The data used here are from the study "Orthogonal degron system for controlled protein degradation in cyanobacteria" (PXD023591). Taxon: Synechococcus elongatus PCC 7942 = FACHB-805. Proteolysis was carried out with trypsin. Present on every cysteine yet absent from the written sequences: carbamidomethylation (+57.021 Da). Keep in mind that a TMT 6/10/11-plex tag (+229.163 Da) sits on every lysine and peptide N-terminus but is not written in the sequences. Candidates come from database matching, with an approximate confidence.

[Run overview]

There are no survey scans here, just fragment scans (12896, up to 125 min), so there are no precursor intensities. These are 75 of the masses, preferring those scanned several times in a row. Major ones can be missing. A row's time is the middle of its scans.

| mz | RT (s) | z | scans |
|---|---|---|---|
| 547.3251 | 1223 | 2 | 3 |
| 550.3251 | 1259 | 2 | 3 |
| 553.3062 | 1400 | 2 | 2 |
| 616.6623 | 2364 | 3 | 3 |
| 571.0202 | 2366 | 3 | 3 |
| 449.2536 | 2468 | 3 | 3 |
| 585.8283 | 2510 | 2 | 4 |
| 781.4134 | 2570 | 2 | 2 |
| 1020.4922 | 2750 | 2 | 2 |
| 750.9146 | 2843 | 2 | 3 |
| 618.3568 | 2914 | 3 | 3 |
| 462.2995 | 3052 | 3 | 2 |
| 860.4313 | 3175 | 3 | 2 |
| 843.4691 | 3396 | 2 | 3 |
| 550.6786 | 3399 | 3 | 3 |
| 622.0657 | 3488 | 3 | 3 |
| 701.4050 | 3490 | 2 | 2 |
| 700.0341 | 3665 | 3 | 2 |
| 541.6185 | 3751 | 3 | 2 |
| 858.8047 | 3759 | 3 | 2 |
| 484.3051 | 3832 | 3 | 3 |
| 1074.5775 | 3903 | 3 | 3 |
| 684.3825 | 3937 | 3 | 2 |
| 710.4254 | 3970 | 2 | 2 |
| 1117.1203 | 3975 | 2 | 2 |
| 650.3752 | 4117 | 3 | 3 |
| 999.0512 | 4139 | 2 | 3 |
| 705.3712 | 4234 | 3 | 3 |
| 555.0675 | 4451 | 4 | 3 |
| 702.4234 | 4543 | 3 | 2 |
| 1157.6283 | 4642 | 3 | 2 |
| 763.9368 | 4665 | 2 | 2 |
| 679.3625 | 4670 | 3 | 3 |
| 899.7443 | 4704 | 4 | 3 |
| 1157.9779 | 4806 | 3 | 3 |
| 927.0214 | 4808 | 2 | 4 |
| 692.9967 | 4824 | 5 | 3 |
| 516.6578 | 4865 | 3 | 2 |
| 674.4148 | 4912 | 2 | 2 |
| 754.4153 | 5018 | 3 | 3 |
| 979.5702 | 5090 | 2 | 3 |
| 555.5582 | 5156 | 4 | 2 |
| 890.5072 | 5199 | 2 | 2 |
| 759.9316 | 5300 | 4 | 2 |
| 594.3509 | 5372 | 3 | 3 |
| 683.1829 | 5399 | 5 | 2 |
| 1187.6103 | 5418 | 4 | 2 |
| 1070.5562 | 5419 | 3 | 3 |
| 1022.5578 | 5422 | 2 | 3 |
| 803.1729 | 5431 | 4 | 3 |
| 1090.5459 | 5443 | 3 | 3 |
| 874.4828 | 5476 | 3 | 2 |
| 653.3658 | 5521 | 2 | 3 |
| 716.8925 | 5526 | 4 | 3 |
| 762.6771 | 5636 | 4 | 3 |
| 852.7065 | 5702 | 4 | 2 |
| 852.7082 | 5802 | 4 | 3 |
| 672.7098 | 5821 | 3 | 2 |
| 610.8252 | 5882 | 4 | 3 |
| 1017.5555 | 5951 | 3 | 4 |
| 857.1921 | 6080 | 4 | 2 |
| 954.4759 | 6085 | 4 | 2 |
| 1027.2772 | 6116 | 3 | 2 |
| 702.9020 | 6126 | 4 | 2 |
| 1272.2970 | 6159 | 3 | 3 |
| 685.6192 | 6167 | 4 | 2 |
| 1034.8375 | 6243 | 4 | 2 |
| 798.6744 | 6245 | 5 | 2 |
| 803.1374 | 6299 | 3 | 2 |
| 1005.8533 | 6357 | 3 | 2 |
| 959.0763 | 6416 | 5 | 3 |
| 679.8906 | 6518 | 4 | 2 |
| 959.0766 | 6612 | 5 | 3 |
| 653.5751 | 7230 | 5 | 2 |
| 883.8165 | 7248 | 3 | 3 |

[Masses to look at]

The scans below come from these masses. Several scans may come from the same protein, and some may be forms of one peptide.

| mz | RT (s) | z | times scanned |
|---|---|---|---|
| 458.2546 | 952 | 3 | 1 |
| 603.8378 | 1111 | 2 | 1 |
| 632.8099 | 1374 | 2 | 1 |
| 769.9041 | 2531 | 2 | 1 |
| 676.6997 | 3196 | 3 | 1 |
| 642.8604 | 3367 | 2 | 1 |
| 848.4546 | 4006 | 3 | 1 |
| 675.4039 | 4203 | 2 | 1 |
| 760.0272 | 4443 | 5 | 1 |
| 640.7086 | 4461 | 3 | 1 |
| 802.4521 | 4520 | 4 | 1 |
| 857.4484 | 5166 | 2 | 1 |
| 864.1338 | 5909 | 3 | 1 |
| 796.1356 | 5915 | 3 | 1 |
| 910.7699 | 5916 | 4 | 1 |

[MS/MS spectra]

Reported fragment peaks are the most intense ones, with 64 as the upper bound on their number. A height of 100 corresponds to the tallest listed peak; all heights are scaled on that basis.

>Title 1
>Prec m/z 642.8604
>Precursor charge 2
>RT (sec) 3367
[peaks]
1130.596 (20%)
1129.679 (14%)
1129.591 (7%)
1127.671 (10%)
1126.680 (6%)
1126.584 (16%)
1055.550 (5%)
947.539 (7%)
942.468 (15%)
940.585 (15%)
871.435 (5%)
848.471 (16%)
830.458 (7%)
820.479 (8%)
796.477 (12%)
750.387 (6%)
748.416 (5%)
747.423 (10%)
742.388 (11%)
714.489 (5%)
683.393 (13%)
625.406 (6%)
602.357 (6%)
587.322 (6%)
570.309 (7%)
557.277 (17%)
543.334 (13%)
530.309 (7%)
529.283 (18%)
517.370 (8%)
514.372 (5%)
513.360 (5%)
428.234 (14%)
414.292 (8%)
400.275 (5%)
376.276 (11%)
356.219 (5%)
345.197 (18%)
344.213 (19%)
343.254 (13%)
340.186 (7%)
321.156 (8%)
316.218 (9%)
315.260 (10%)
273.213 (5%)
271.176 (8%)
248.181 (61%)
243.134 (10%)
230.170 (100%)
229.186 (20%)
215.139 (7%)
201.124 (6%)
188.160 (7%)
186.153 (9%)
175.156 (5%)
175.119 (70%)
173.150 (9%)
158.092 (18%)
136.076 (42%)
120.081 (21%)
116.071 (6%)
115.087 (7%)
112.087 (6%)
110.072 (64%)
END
Sequence: LAEFGTVYR - 99%
Interpreted peaks:
whole tag	230.170
y1	175.119
immonium Y	136.076
immonium F	120.081
y1-NH3	158.092
b6	848.471
y8	942.468
b1	343.254
b3	543.334
y6	742.388
a1	315.260
b5	747.423
y2-NH3	321.156
b2	414.292
a6	820.479
b7	947.539
b6-H2O	830.458
immonium R-NH3	112.087
y7	871.435
Probably co-isolated: NPELIITVR (2+, m/z 642.40): b3 570.309, b4 683.393, y6 714.489, b5 796.477, y8 940.585

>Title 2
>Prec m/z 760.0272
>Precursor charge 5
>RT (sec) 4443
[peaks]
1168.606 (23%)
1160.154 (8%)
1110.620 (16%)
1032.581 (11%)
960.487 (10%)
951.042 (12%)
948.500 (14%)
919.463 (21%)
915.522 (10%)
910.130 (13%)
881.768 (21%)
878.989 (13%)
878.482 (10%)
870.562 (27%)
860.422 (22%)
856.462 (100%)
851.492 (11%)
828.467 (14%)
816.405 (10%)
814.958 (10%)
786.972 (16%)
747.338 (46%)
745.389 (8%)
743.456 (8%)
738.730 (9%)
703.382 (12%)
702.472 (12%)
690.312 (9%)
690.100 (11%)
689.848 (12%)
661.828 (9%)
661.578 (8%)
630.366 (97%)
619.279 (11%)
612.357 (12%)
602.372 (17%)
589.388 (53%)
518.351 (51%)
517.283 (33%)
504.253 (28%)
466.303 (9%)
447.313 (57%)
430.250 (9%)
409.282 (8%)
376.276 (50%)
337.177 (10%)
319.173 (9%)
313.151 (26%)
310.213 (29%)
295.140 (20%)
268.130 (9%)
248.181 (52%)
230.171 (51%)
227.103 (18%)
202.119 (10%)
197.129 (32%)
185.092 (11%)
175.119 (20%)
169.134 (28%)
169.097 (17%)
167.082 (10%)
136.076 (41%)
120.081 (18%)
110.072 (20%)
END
Sequence: AESLPEPSQPVLVGVYAQESEKEPAIAAAK - 99%
Interpreted peaks:
b6	856.462
b4	630.366
y2	447.313
y4	589.388
whole tag	230.171
y3	518.351
y1	376.276
immonium Y	136.076
b3	517.283
internal-PV	197.129
internal-PVL	310.213
internal-PV-CO	169.134
y7	870.562
internal-PSQ	313.151
b9	1168.606
internal-PSQ-H2O	295.140
internal-PE	227.103
a4	602.372
internal-PA	169.097
y17++	1110.620
y11++	786.972
a6	828.467
y14++	951.042
y5	702.472
b4-H2O	612.357
internal-ESEK	703.382
y15++	1032.581
y12++	851.492
internal-PS	185.092
internal-PS-H2O	167.082
y13++	915.522
b2	430.250
internal-PVLVG	466.303
y10++	743.456
internal-PVLV	409.282
y18++	1160.154

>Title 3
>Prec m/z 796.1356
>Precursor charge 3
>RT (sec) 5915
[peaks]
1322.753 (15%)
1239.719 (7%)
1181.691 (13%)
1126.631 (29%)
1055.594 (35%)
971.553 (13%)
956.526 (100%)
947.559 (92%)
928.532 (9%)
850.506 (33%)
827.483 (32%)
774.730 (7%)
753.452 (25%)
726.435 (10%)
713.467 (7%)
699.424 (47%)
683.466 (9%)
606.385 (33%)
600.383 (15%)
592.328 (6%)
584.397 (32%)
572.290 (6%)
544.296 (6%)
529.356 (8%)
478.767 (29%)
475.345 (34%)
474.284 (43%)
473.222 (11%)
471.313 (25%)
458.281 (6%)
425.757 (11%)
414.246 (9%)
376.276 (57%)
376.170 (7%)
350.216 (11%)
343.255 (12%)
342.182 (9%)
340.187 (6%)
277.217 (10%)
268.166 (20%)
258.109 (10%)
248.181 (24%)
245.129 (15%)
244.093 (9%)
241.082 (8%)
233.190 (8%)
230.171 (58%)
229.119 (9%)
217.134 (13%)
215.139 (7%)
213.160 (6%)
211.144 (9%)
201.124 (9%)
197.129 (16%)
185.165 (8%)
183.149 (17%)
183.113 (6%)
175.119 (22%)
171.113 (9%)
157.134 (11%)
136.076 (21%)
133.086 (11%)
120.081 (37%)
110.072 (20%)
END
Sequence: LQLDQEVALTVPPFMVK - 99%
Interpreted peaks:
b6	956.526
y6	947.559
whole tag	230.171
y1	376.276
b4	699.424
y6++	474.284
immonium F	120.081
b7	1055.594
y2	475.345
y5	850.506
y3	606.385
b5	827.483
b3	584.397
b8	1126.631
b2	471.313
y4	753.452
internal-VP	197.129
b10-H2O	1322.753
internal-PF	245.129
internal-PF-CO	217.134
b1	343.255
internal-PPFM	473.222
y5++	425.757
internal-QE	258.109
internal-DQ	244.093
a6	928.532
internal-TV	201.124
internal-PPF	342.182
internal-VA	171.113
internal-LD	229.119
internal-LT	215.139
b9	1239.719
internal-PFM	376.170
internal-PPFMV	572.290
internal-TV-H2O	183.113

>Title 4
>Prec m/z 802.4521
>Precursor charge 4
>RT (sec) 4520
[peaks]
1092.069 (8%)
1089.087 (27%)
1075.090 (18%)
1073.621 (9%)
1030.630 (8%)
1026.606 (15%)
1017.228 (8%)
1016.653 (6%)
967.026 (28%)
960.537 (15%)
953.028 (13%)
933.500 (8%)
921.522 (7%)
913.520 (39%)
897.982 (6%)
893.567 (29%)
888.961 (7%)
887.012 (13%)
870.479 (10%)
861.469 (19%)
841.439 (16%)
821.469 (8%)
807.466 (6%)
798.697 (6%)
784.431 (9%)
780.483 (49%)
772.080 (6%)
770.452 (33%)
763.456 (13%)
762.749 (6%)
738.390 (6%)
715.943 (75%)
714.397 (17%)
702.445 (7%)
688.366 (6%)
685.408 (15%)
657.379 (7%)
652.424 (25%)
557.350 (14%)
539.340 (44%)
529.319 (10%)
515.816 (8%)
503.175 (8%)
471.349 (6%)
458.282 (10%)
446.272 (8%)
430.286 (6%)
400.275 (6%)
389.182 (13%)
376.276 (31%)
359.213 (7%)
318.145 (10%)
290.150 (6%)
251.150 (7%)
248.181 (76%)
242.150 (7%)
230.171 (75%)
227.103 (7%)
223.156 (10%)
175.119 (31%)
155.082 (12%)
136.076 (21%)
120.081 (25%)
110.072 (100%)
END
Sequence: GLEQGFVLKPMNCPFHIQIYK - 99%
Interpreted peaks:
immonium H	110.072
b9++	715.943
whole tag	230.171
y4	780.483
y2	539.340
y1	376.276
y5	893.567
b13++	967.026
b15++	1089.087
immonium F	120.081
y3	652.424
immonium Y	136.076
b6	861.469
b5	714.397
b7	960.537
y4-NH3	763.456
b12++	887.012
b3	529.319
internal-HI-CO	223.156
b8	1073.621
b11-NH3++	821.469
y6	1030.630
internal-PMNC	503.175
y6++	515.816
internal-IQ	242.150
y12++	888.961
internal-HI	251.150
b4	657.379
internal-LK	471.349
b2	400.275
b16+++	772.080

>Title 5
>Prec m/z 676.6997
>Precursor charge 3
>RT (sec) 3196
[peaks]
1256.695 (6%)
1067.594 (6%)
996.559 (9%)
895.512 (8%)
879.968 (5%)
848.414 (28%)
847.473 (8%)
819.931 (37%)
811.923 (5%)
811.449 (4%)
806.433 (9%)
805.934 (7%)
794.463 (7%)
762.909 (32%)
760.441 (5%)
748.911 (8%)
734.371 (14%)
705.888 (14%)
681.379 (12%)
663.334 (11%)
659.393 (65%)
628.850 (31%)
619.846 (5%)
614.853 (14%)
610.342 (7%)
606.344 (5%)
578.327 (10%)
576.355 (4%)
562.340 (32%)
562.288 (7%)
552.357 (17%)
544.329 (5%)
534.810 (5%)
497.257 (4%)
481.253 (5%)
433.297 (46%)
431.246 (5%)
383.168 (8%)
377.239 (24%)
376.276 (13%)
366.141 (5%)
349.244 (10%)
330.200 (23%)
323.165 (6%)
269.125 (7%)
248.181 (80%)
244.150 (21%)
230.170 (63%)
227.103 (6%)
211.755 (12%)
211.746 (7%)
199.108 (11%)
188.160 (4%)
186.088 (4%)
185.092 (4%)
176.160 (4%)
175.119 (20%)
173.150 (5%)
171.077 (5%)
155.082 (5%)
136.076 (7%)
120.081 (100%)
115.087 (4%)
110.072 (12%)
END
Sequence: SNMTANLATTLALQGHR - 99%
Interpreted peaks:
whole tag	230.170
b6	848.414
y1	175.119
b5	734.371
immonium H	110.072
y6	681.379
b4	663.334
y9	996.559
y8	895.512
b3	562.288
y7	794.463
y5	610.342
y10	1067.594
b2	431.246
y4	497.257

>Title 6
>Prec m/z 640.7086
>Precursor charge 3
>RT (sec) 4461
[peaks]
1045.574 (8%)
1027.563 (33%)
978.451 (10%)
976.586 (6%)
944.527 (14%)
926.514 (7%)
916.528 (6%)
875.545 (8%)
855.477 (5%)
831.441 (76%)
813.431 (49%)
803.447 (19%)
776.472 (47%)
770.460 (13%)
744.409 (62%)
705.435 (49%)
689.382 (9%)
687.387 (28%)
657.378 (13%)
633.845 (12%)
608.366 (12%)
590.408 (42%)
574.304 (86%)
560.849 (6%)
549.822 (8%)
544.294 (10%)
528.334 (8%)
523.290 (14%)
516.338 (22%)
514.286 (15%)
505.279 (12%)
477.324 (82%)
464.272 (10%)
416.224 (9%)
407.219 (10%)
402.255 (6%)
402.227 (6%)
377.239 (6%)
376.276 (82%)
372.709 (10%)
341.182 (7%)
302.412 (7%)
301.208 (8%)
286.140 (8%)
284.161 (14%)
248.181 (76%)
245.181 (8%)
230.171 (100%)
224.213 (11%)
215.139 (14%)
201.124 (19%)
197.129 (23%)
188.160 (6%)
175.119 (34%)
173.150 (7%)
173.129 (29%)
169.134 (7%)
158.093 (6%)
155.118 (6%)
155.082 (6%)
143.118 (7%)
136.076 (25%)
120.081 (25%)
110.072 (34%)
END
Sequence: ATGDLGSLTVADLTK - 99%
Interpreted peaks:
whole tag	230.171
b4	574.304
y2	477.324
y1	376.276
b7	831.441
b6	744.409
b7-H2O	813.431
y4	705.435
y5	776.472
y3	590.408
b9-H2O	1027.563
internal-SL-CO	173.129
b5	687.387
internal-LT-H2O	197.129
internal-SL	201.124
a7	803.447
b8	944.527
internal-LT	215.139
y10-H2O++	608.366
internal-GDL	286.140
y6	875.545
b1	301.208
b9	1045.574
b8-H2O	926.514
b2	402.255
y7	976.586
a8	916.528

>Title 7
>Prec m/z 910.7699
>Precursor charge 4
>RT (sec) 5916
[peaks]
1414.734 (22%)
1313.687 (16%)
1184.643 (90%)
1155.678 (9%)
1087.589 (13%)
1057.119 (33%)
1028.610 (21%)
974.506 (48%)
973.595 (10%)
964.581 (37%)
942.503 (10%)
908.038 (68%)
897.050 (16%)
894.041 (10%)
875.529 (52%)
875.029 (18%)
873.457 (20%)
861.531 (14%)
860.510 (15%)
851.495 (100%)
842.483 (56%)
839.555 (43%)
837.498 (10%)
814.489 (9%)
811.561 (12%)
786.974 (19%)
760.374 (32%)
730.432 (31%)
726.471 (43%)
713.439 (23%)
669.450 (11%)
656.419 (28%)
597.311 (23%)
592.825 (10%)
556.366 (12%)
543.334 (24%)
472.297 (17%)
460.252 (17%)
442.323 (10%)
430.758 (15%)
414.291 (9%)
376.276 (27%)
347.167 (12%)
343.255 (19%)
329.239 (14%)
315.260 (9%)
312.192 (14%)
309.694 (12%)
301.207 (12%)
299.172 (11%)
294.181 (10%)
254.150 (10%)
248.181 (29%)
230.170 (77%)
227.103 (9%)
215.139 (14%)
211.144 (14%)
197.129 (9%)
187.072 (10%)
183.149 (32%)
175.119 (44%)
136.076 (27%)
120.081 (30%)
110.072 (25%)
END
Sequence: IEALGEPYKLEILQGLTEPITLYHLGDR - 99%
Interpreted peaks:
b11++	851.495
y10	1184.643
whole tag	230.170
b12++	908.038
b6	842.483
y8	974.506
y1	175.119
b13++	964.581
b15++	1057.119
y6	760.374
internal-PI-CO	183.149
b9++	730.432
b4	656.419
immonium Y	136.076
immonium H	110.072
b3	543.334
y5	597.311
b5	713.439
y12	1414.734
b14++	1028.610
y7	873.457
b10++	786.974
b1	343.255
b2	472.297
y4	460.252
y11	1313.687
internal-PYKLE	860.510
internal-PI	211.144
internal-LT	215.139
internal-PIT	312.192
y9	1087.589
y3	347.167
internal-LQG	299.172
internal-PYKLEI	973.595
y10++	592.825
internal-PIT-H2O	294.181
internal-GE	187.072
internal-LT-H2O	197.129
a1	315.260
b17-NH3++	1155.678
internal-EP	227.103
a6	814.489

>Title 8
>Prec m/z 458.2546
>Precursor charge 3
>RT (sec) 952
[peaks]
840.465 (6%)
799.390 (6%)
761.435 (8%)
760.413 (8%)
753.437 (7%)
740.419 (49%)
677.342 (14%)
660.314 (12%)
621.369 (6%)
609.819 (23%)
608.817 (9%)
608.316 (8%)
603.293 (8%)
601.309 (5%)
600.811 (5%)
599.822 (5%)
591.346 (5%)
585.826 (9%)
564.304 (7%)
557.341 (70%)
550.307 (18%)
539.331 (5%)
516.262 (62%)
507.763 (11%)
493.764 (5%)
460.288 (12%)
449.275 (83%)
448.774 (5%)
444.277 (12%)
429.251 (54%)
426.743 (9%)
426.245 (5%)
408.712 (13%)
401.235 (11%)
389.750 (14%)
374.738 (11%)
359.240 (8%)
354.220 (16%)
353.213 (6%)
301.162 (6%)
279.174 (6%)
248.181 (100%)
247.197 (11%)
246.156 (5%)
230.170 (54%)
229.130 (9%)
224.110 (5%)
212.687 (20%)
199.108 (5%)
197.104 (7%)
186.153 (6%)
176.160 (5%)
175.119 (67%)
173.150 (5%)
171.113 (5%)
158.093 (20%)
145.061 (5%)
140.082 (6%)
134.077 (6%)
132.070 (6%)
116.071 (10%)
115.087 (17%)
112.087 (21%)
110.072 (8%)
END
Sequence: GGGDSGRPTLAR - 99%
Interpreted peaks:
y5	557.341
y1	175.119
b4	516.262
y8++	429.251
whole tag	230.170
immonium R-NH3	112.087
y1-NH3	158.093
b7++	408.712
y4	460.288
b6	660.314
b3	401.235
b9++	507.763
y2-NH3	229.130
b5	603.293
y3	359.240
y7-NH3	753.437
b10++	564.304
internal-SGR	301.162
y5++	279.174
b7-NH3	799.390
y8-NH3	840.465
b11++	599.822
y2	246.156
y5-H2O	539.331

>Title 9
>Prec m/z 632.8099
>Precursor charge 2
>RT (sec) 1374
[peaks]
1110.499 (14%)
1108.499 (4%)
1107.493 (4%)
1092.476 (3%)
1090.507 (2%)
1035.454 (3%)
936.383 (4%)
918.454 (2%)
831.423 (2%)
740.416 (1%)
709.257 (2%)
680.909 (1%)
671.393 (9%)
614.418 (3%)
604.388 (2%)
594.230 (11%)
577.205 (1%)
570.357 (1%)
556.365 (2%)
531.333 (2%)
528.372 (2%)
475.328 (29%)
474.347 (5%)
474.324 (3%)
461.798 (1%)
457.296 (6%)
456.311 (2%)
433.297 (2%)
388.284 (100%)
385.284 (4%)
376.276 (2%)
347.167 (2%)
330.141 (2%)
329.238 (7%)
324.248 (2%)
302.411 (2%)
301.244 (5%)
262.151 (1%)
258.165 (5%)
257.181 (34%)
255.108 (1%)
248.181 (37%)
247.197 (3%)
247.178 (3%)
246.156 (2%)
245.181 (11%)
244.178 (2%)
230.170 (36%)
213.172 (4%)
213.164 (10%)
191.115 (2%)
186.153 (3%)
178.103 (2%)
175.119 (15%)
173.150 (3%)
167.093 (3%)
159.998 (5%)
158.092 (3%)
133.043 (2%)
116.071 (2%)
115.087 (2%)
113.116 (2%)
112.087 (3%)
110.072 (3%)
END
Sequence: VQVDCSGDR - 99%
Interpreted peaks:
whole tag	230.170
y1	175.119
y5	594.230
b4	671.393
b1	329.238
b2	457.296
a1	301.244
y8	936.383
y1-NH3	158.092
immonium R-NH3	112.087
b3	556.365
y3-NH3	330.141
b8	1090.507
immonium C(cam)	133.043
a3	528.372
y6	709.257
b6	918.454
y3	347.167
b5	831.423
y5-NH3	577.205

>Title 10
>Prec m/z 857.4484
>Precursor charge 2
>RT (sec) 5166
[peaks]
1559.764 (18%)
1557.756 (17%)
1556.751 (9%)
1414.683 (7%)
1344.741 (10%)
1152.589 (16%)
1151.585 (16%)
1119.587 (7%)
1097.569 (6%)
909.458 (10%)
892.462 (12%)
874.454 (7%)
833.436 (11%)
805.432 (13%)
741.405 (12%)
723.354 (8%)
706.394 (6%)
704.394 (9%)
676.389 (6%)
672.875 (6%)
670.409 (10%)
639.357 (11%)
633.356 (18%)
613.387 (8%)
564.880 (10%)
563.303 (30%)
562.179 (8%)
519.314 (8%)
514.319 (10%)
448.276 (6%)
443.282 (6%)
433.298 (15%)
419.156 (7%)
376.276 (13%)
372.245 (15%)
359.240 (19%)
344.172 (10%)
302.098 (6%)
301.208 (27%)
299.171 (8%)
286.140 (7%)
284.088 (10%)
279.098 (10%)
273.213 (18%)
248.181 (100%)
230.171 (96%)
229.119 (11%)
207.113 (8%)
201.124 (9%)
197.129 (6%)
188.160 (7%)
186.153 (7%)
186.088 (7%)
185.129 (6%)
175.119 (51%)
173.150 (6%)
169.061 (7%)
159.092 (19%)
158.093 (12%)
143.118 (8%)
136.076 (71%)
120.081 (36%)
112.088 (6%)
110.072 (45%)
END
Sequence: AFDLESVAGAYWR - 99%
Interpreted peaks:
whole tag	230.171
immonium Y	136.076
y1	175.119
immonium F	120.081
b3	563.303
b1	301.208
immonium W	159.092
a1	273.213
y10 M+1	1152.589
y10	1151.585
b5	805.432
y1-NH3	158.093
b6	892.462
y8	909.458
y2-NH3	344.172
internal-VAGA	299.171
y6	723.354
b9	1119.587
b6-H2O	874.454
b4	676.389
immonium R-NH3	112.088
b2	448.276

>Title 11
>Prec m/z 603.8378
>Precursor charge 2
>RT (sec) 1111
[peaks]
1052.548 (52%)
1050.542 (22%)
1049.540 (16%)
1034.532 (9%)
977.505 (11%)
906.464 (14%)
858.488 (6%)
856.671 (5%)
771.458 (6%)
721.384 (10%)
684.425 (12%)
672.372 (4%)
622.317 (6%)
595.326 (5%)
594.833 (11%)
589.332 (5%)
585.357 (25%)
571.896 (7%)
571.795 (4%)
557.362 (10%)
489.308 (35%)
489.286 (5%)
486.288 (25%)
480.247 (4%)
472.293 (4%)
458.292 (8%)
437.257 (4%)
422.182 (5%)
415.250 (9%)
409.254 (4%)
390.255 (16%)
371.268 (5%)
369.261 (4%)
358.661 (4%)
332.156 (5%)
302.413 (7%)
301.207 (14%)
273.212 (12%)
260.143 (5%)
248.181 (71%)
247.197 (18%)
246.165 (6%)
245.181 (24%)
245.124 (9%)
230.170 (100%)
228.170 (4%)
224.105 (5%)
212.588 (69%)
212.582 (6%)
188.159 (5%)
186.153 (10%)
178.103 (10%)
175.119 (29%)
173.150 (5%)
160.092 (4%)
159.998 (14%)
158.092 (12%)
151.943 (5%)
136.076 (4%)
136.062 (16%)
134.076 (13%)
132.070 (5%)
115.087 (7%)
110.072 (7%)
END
Sequence: ANAVVSSSSR - 99%
Interpreted peaks:
whole tag	230.170
y1	175.119
b3	486.288
b4	585.357
y9	906.464
b1	301.207
y1-NH3	158.092
b5	684.425
a1	273.212
prec-H2O++	594.833
a4	557.362
y7	721.384
y2-NH3	245.124
b2	415.250
a3	458.292
b7	858.488
b6	771.458
y6	622.317
y3-NH3	332.156
prec-NH3++	595.326

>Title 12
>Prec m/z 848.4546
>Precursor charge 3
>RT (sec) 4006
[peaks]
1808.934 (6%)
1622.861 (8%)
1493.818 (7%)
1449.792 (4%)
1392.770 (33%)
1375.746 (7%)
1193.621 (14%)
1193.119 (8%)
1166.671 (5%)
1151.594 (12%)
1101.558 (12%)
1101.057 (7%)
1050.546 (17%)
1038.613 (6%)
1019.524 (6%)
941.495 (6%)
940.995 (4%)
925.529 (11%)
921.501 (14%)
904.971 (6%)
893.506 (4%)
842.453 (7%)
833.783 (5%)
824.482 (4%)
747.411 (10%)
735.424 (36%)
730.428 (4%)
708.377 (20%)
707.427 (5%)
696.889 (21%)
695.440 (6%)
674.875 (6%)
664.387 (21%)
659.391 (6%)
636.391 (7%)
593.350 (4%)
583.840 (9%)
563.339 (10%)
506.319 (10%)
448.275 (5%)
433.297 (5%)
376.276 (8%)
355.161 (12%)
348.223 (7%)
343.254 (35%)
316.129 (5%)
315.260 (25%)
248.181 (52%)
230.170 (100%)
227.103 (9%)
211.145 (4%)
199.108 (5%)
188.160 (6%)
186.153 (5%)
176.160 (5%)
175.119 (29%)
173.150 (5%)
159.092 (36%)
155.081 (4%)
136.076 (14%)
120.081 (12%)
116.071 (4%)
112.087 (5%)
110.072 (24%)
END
Sequence: IYGTAWETPEQLTEYKR - 99%
Interpreted peaks:
whole tag	230.170
b5	735.424
immonium W	159.092
b1	343.254
y9	1392.770
y1	175.119
a1	315.260
y9++	696.889
b4	664.387
b7	1050.546
immonium Y	136.076
b6	921.501
b8	1151.594
y16++ M+1	1101.558
internal-PEQ	355.161
y5	925.529
b2	506.319
b3	563.339
y10++	747.411
y7++	583.840
internal-PE	227.103
y11	1622.861
y10	1493.818
y3++	348.223
y16++	1101.057
prec-H2O+++	842.453
a4	636.391
y9-NH3	1375.746
y3	695.440
y15++	1019.524
y12	1808.934
y6	1038.613
y12++	904.971
y7	1166.671
internal-TP	199.108
immonium R-NH3	112.087
internal-WE	316.129
a5	707.427
a6	893.506
y4	824.482

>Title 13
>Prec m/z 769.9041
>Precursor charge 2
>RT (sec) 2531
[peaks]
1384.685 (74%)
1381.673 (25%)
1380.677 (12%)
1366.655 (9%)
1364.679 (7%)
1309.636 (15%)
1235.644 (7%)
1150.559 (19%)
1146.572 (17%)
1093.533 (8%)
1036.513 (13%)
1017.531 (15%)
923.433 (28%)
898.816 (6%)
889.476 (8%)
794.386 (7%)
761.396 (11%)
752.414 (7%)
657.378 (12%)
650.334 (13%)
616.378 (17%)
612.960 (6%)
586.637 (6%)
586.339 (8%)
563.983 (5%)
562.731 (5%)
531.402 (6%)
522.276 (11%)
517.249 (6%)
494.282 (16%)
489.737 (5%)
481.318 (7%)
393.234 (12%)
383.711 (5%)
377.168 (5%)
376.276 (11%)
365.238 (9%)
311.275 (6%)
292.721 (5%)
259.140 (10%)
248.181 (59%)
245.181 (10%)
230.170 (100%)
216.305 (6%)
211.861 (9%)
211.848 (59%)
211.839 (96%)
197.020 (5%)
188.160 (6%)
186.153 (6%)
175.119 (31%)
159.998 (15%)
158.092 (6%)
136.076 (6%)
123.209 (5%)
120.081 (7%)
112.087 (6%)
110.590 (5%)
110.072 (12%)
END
Sequence: YEQSGELGGLTR - 99%
Interpreted peaks:
whole tag	230.170
y1	175.119
b6	923.433
b9	1150.559
y6	616.378
y11	1146.572
a2	494.282
y10	1017.531
b3	650.334
b7	1036.513
b1	393.234
b2	522.276
prec-NH3++	761.396
y2-NH3	259.140
a1	365.238
y9	889.476
b8	1093.533
b5	794.386
b11	1364.679
immonium Y	136.076
y1-NH3	158.092
immonium R-NH3	112.087

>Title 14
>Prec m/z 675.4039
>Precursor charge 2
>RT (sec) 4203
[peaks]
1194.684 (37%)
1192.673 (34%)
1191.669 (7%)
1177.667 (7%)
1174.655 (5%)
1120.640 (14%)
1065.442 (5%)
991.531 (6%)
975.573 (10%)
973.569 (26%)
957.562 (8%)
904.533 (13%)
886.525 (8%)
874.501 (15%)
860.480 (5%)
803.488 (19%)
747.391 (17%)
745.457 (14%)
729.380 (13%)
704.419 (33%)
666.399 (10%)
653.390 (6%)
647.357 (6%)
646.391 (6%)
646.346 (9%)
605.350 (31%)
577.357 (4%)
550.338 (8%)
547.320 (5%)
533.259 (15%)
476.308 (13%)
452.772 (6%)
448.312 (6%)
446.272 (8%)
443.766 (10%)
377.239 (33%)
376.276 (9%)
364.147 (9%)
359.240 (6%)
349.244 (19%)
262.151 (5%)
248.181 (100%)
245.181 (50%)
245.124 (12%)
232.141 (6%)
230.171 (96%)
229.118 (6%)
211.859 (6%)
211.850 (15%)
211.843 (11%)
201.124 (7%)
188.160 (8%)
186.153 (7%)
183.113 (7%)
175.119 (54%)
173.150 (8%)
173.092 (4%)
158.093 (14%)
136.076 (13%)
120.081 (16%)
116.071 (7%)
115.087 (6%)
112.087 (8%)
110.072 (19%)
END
Sequence: FVEVVTAISR - 99%
Interpreted peaks:
whole tag	230.171
y1	175.119
b1	377.239
b4	704.419
b3	605.350
y9	973.569
b5	803.488
a1	349.244
immonium F	120.081
y8	874.501
y7	745.457
y1-NH3	158.093
b6	904.533
b2	476.308
y2-NH3	245.124
prec-H2O++	666.399
b7	975.573
immonium R-NH3	112.087
b7-H2O	957.562
b6-H2O	886.525
y4	446.272
y6	646.391
a2	448.312
y5	547.320
y2	262.151
a3	577.357

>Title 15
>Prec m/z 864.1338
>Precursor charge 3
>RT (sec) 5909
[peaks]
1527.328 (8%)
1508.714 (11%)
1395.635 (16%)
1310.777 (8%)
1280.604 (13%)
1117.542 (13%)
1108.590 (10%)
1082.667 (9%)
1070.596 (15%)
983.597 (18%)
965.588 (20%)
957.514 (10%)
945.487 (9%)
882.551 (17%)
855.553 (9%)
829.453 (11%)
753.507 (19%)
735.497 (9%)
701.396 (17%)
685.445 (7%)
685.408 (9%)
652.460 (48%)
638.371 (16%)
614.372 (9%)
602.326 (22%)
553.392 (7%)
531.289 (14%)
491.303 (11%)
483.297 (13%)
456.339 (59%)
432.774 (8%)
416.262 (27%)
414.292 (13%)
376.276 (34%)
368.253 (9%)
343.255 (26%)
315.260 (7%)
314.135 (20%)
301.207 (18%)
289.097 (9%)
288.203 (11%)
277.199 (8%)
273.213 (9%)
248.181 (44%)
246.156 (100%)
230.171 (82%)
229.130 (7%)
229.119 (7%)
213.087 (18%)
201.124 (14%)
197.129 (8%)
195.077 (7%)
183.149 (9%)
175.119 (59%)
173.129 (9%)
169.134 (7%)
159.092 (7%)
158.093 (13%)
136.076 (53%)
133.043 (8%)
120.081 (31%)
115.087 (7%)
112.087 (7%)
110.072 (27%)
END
Sequence: LLPVTETVLDYCQQVADQLR - 99%
Interpreted peaks:
whole tag	230.171
y1	175.119
b2	456.339
immonium Y	136.076
b4	652.460
y3	416.262
b1	343.255
y5	602.326
b7-H2O	965.588
b5	753.507
b7	983.597
y6	701.396
b6	882.551
y11	1395.635
internal-VT	201.124
y4	531.289
y9	1117.542
y1-NH3	158.093
y10	1280.604
y2	288.203
y7	829.453
y12	1508.714
y8	957.514
internal-CQ	289.097
b8	1082.667
b5-H2O	735.497
internal-VT-CO	173.129
immonium C(cam)	133.043
b10	1310.777
internal-PV	197.129
internal-LD	229.119
a1	315.260
internal-PV-CO	169.134
b3	553.392
immonium R-NH3	112.087

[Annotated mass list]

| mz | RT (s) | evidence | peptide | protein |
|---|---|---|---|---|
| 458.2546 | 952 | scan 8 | GGGDSGRPTLAR | Ribonuclease, Rne/Rng family (Q31PW1) |
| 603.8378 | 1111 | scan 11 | ANAVVSSSSR | Prepilin-type N-terminal cleavage/methylation domain-containing protein (Q8GIS7) |
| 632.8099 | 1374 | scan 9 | VQVDCSGDR | thrS |
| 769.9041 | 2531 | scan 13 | YEQSGELGGLTR | thrS |
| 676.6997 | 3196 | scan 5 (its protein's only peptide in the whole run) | SNMTANLATTLALQGHR | Probable cell division inhibitor MinD (Q31RR7) (rests on one peptide) |
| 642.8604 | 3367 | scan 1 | LAEFGTVYR | thrS |
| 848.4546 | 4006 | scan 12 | IYGTAWETPEQLTEYKR | thrS |
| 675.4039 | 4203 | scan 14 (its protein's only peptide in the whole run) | FVEVVTAISR | KpsF/GutQ family protein (Q31KU8) (rests on one peptide) |
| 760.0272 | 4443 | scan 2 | AESLPEPSQPVLVGVYAQESEKEPAIAAAK | Ribonuclease, Rne/Rng family (Q31PW1) |
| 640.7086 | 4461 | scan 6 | ATGDLGSLTVADLTK | thrS |
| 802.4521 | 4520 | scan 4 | GLEQGFVLKPMNCPFHIQIYK | thrS |
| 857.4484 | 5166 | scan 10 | AFDLESVAGAYWR | thrS |
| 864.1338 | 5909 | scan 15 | LLPVTETVLDYCQQVADQLR | thrS |
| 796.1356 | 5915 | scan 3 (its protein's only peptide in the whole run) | LQLDQEVALTVPPFMVK | Uncharacterized protein (Q31RT3) (rests on one peptide) |
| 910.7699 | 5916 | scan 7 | IEALGEPYKLEILQGLTEPITLYHLGDR | thrS |

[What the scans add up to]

- Scans 1, 4, 6, 7, 9, 10, 12, 13 and 15: 9 peptides of Threonine--tRNA ligase (thrS, Q31JY3). These scans cover residues 102-129, 149-161, 172-188, 284-304, 317-337, 509-528, 534-542 and 577-591 of its 604 residues.
- Scans 2 and 8: 2 peptides of Ribonuclease, Rne/Rng family (Synpcc7942_0878, Q31PW1). These scans cover residues 642-671 and 683-694 of its 808 residues.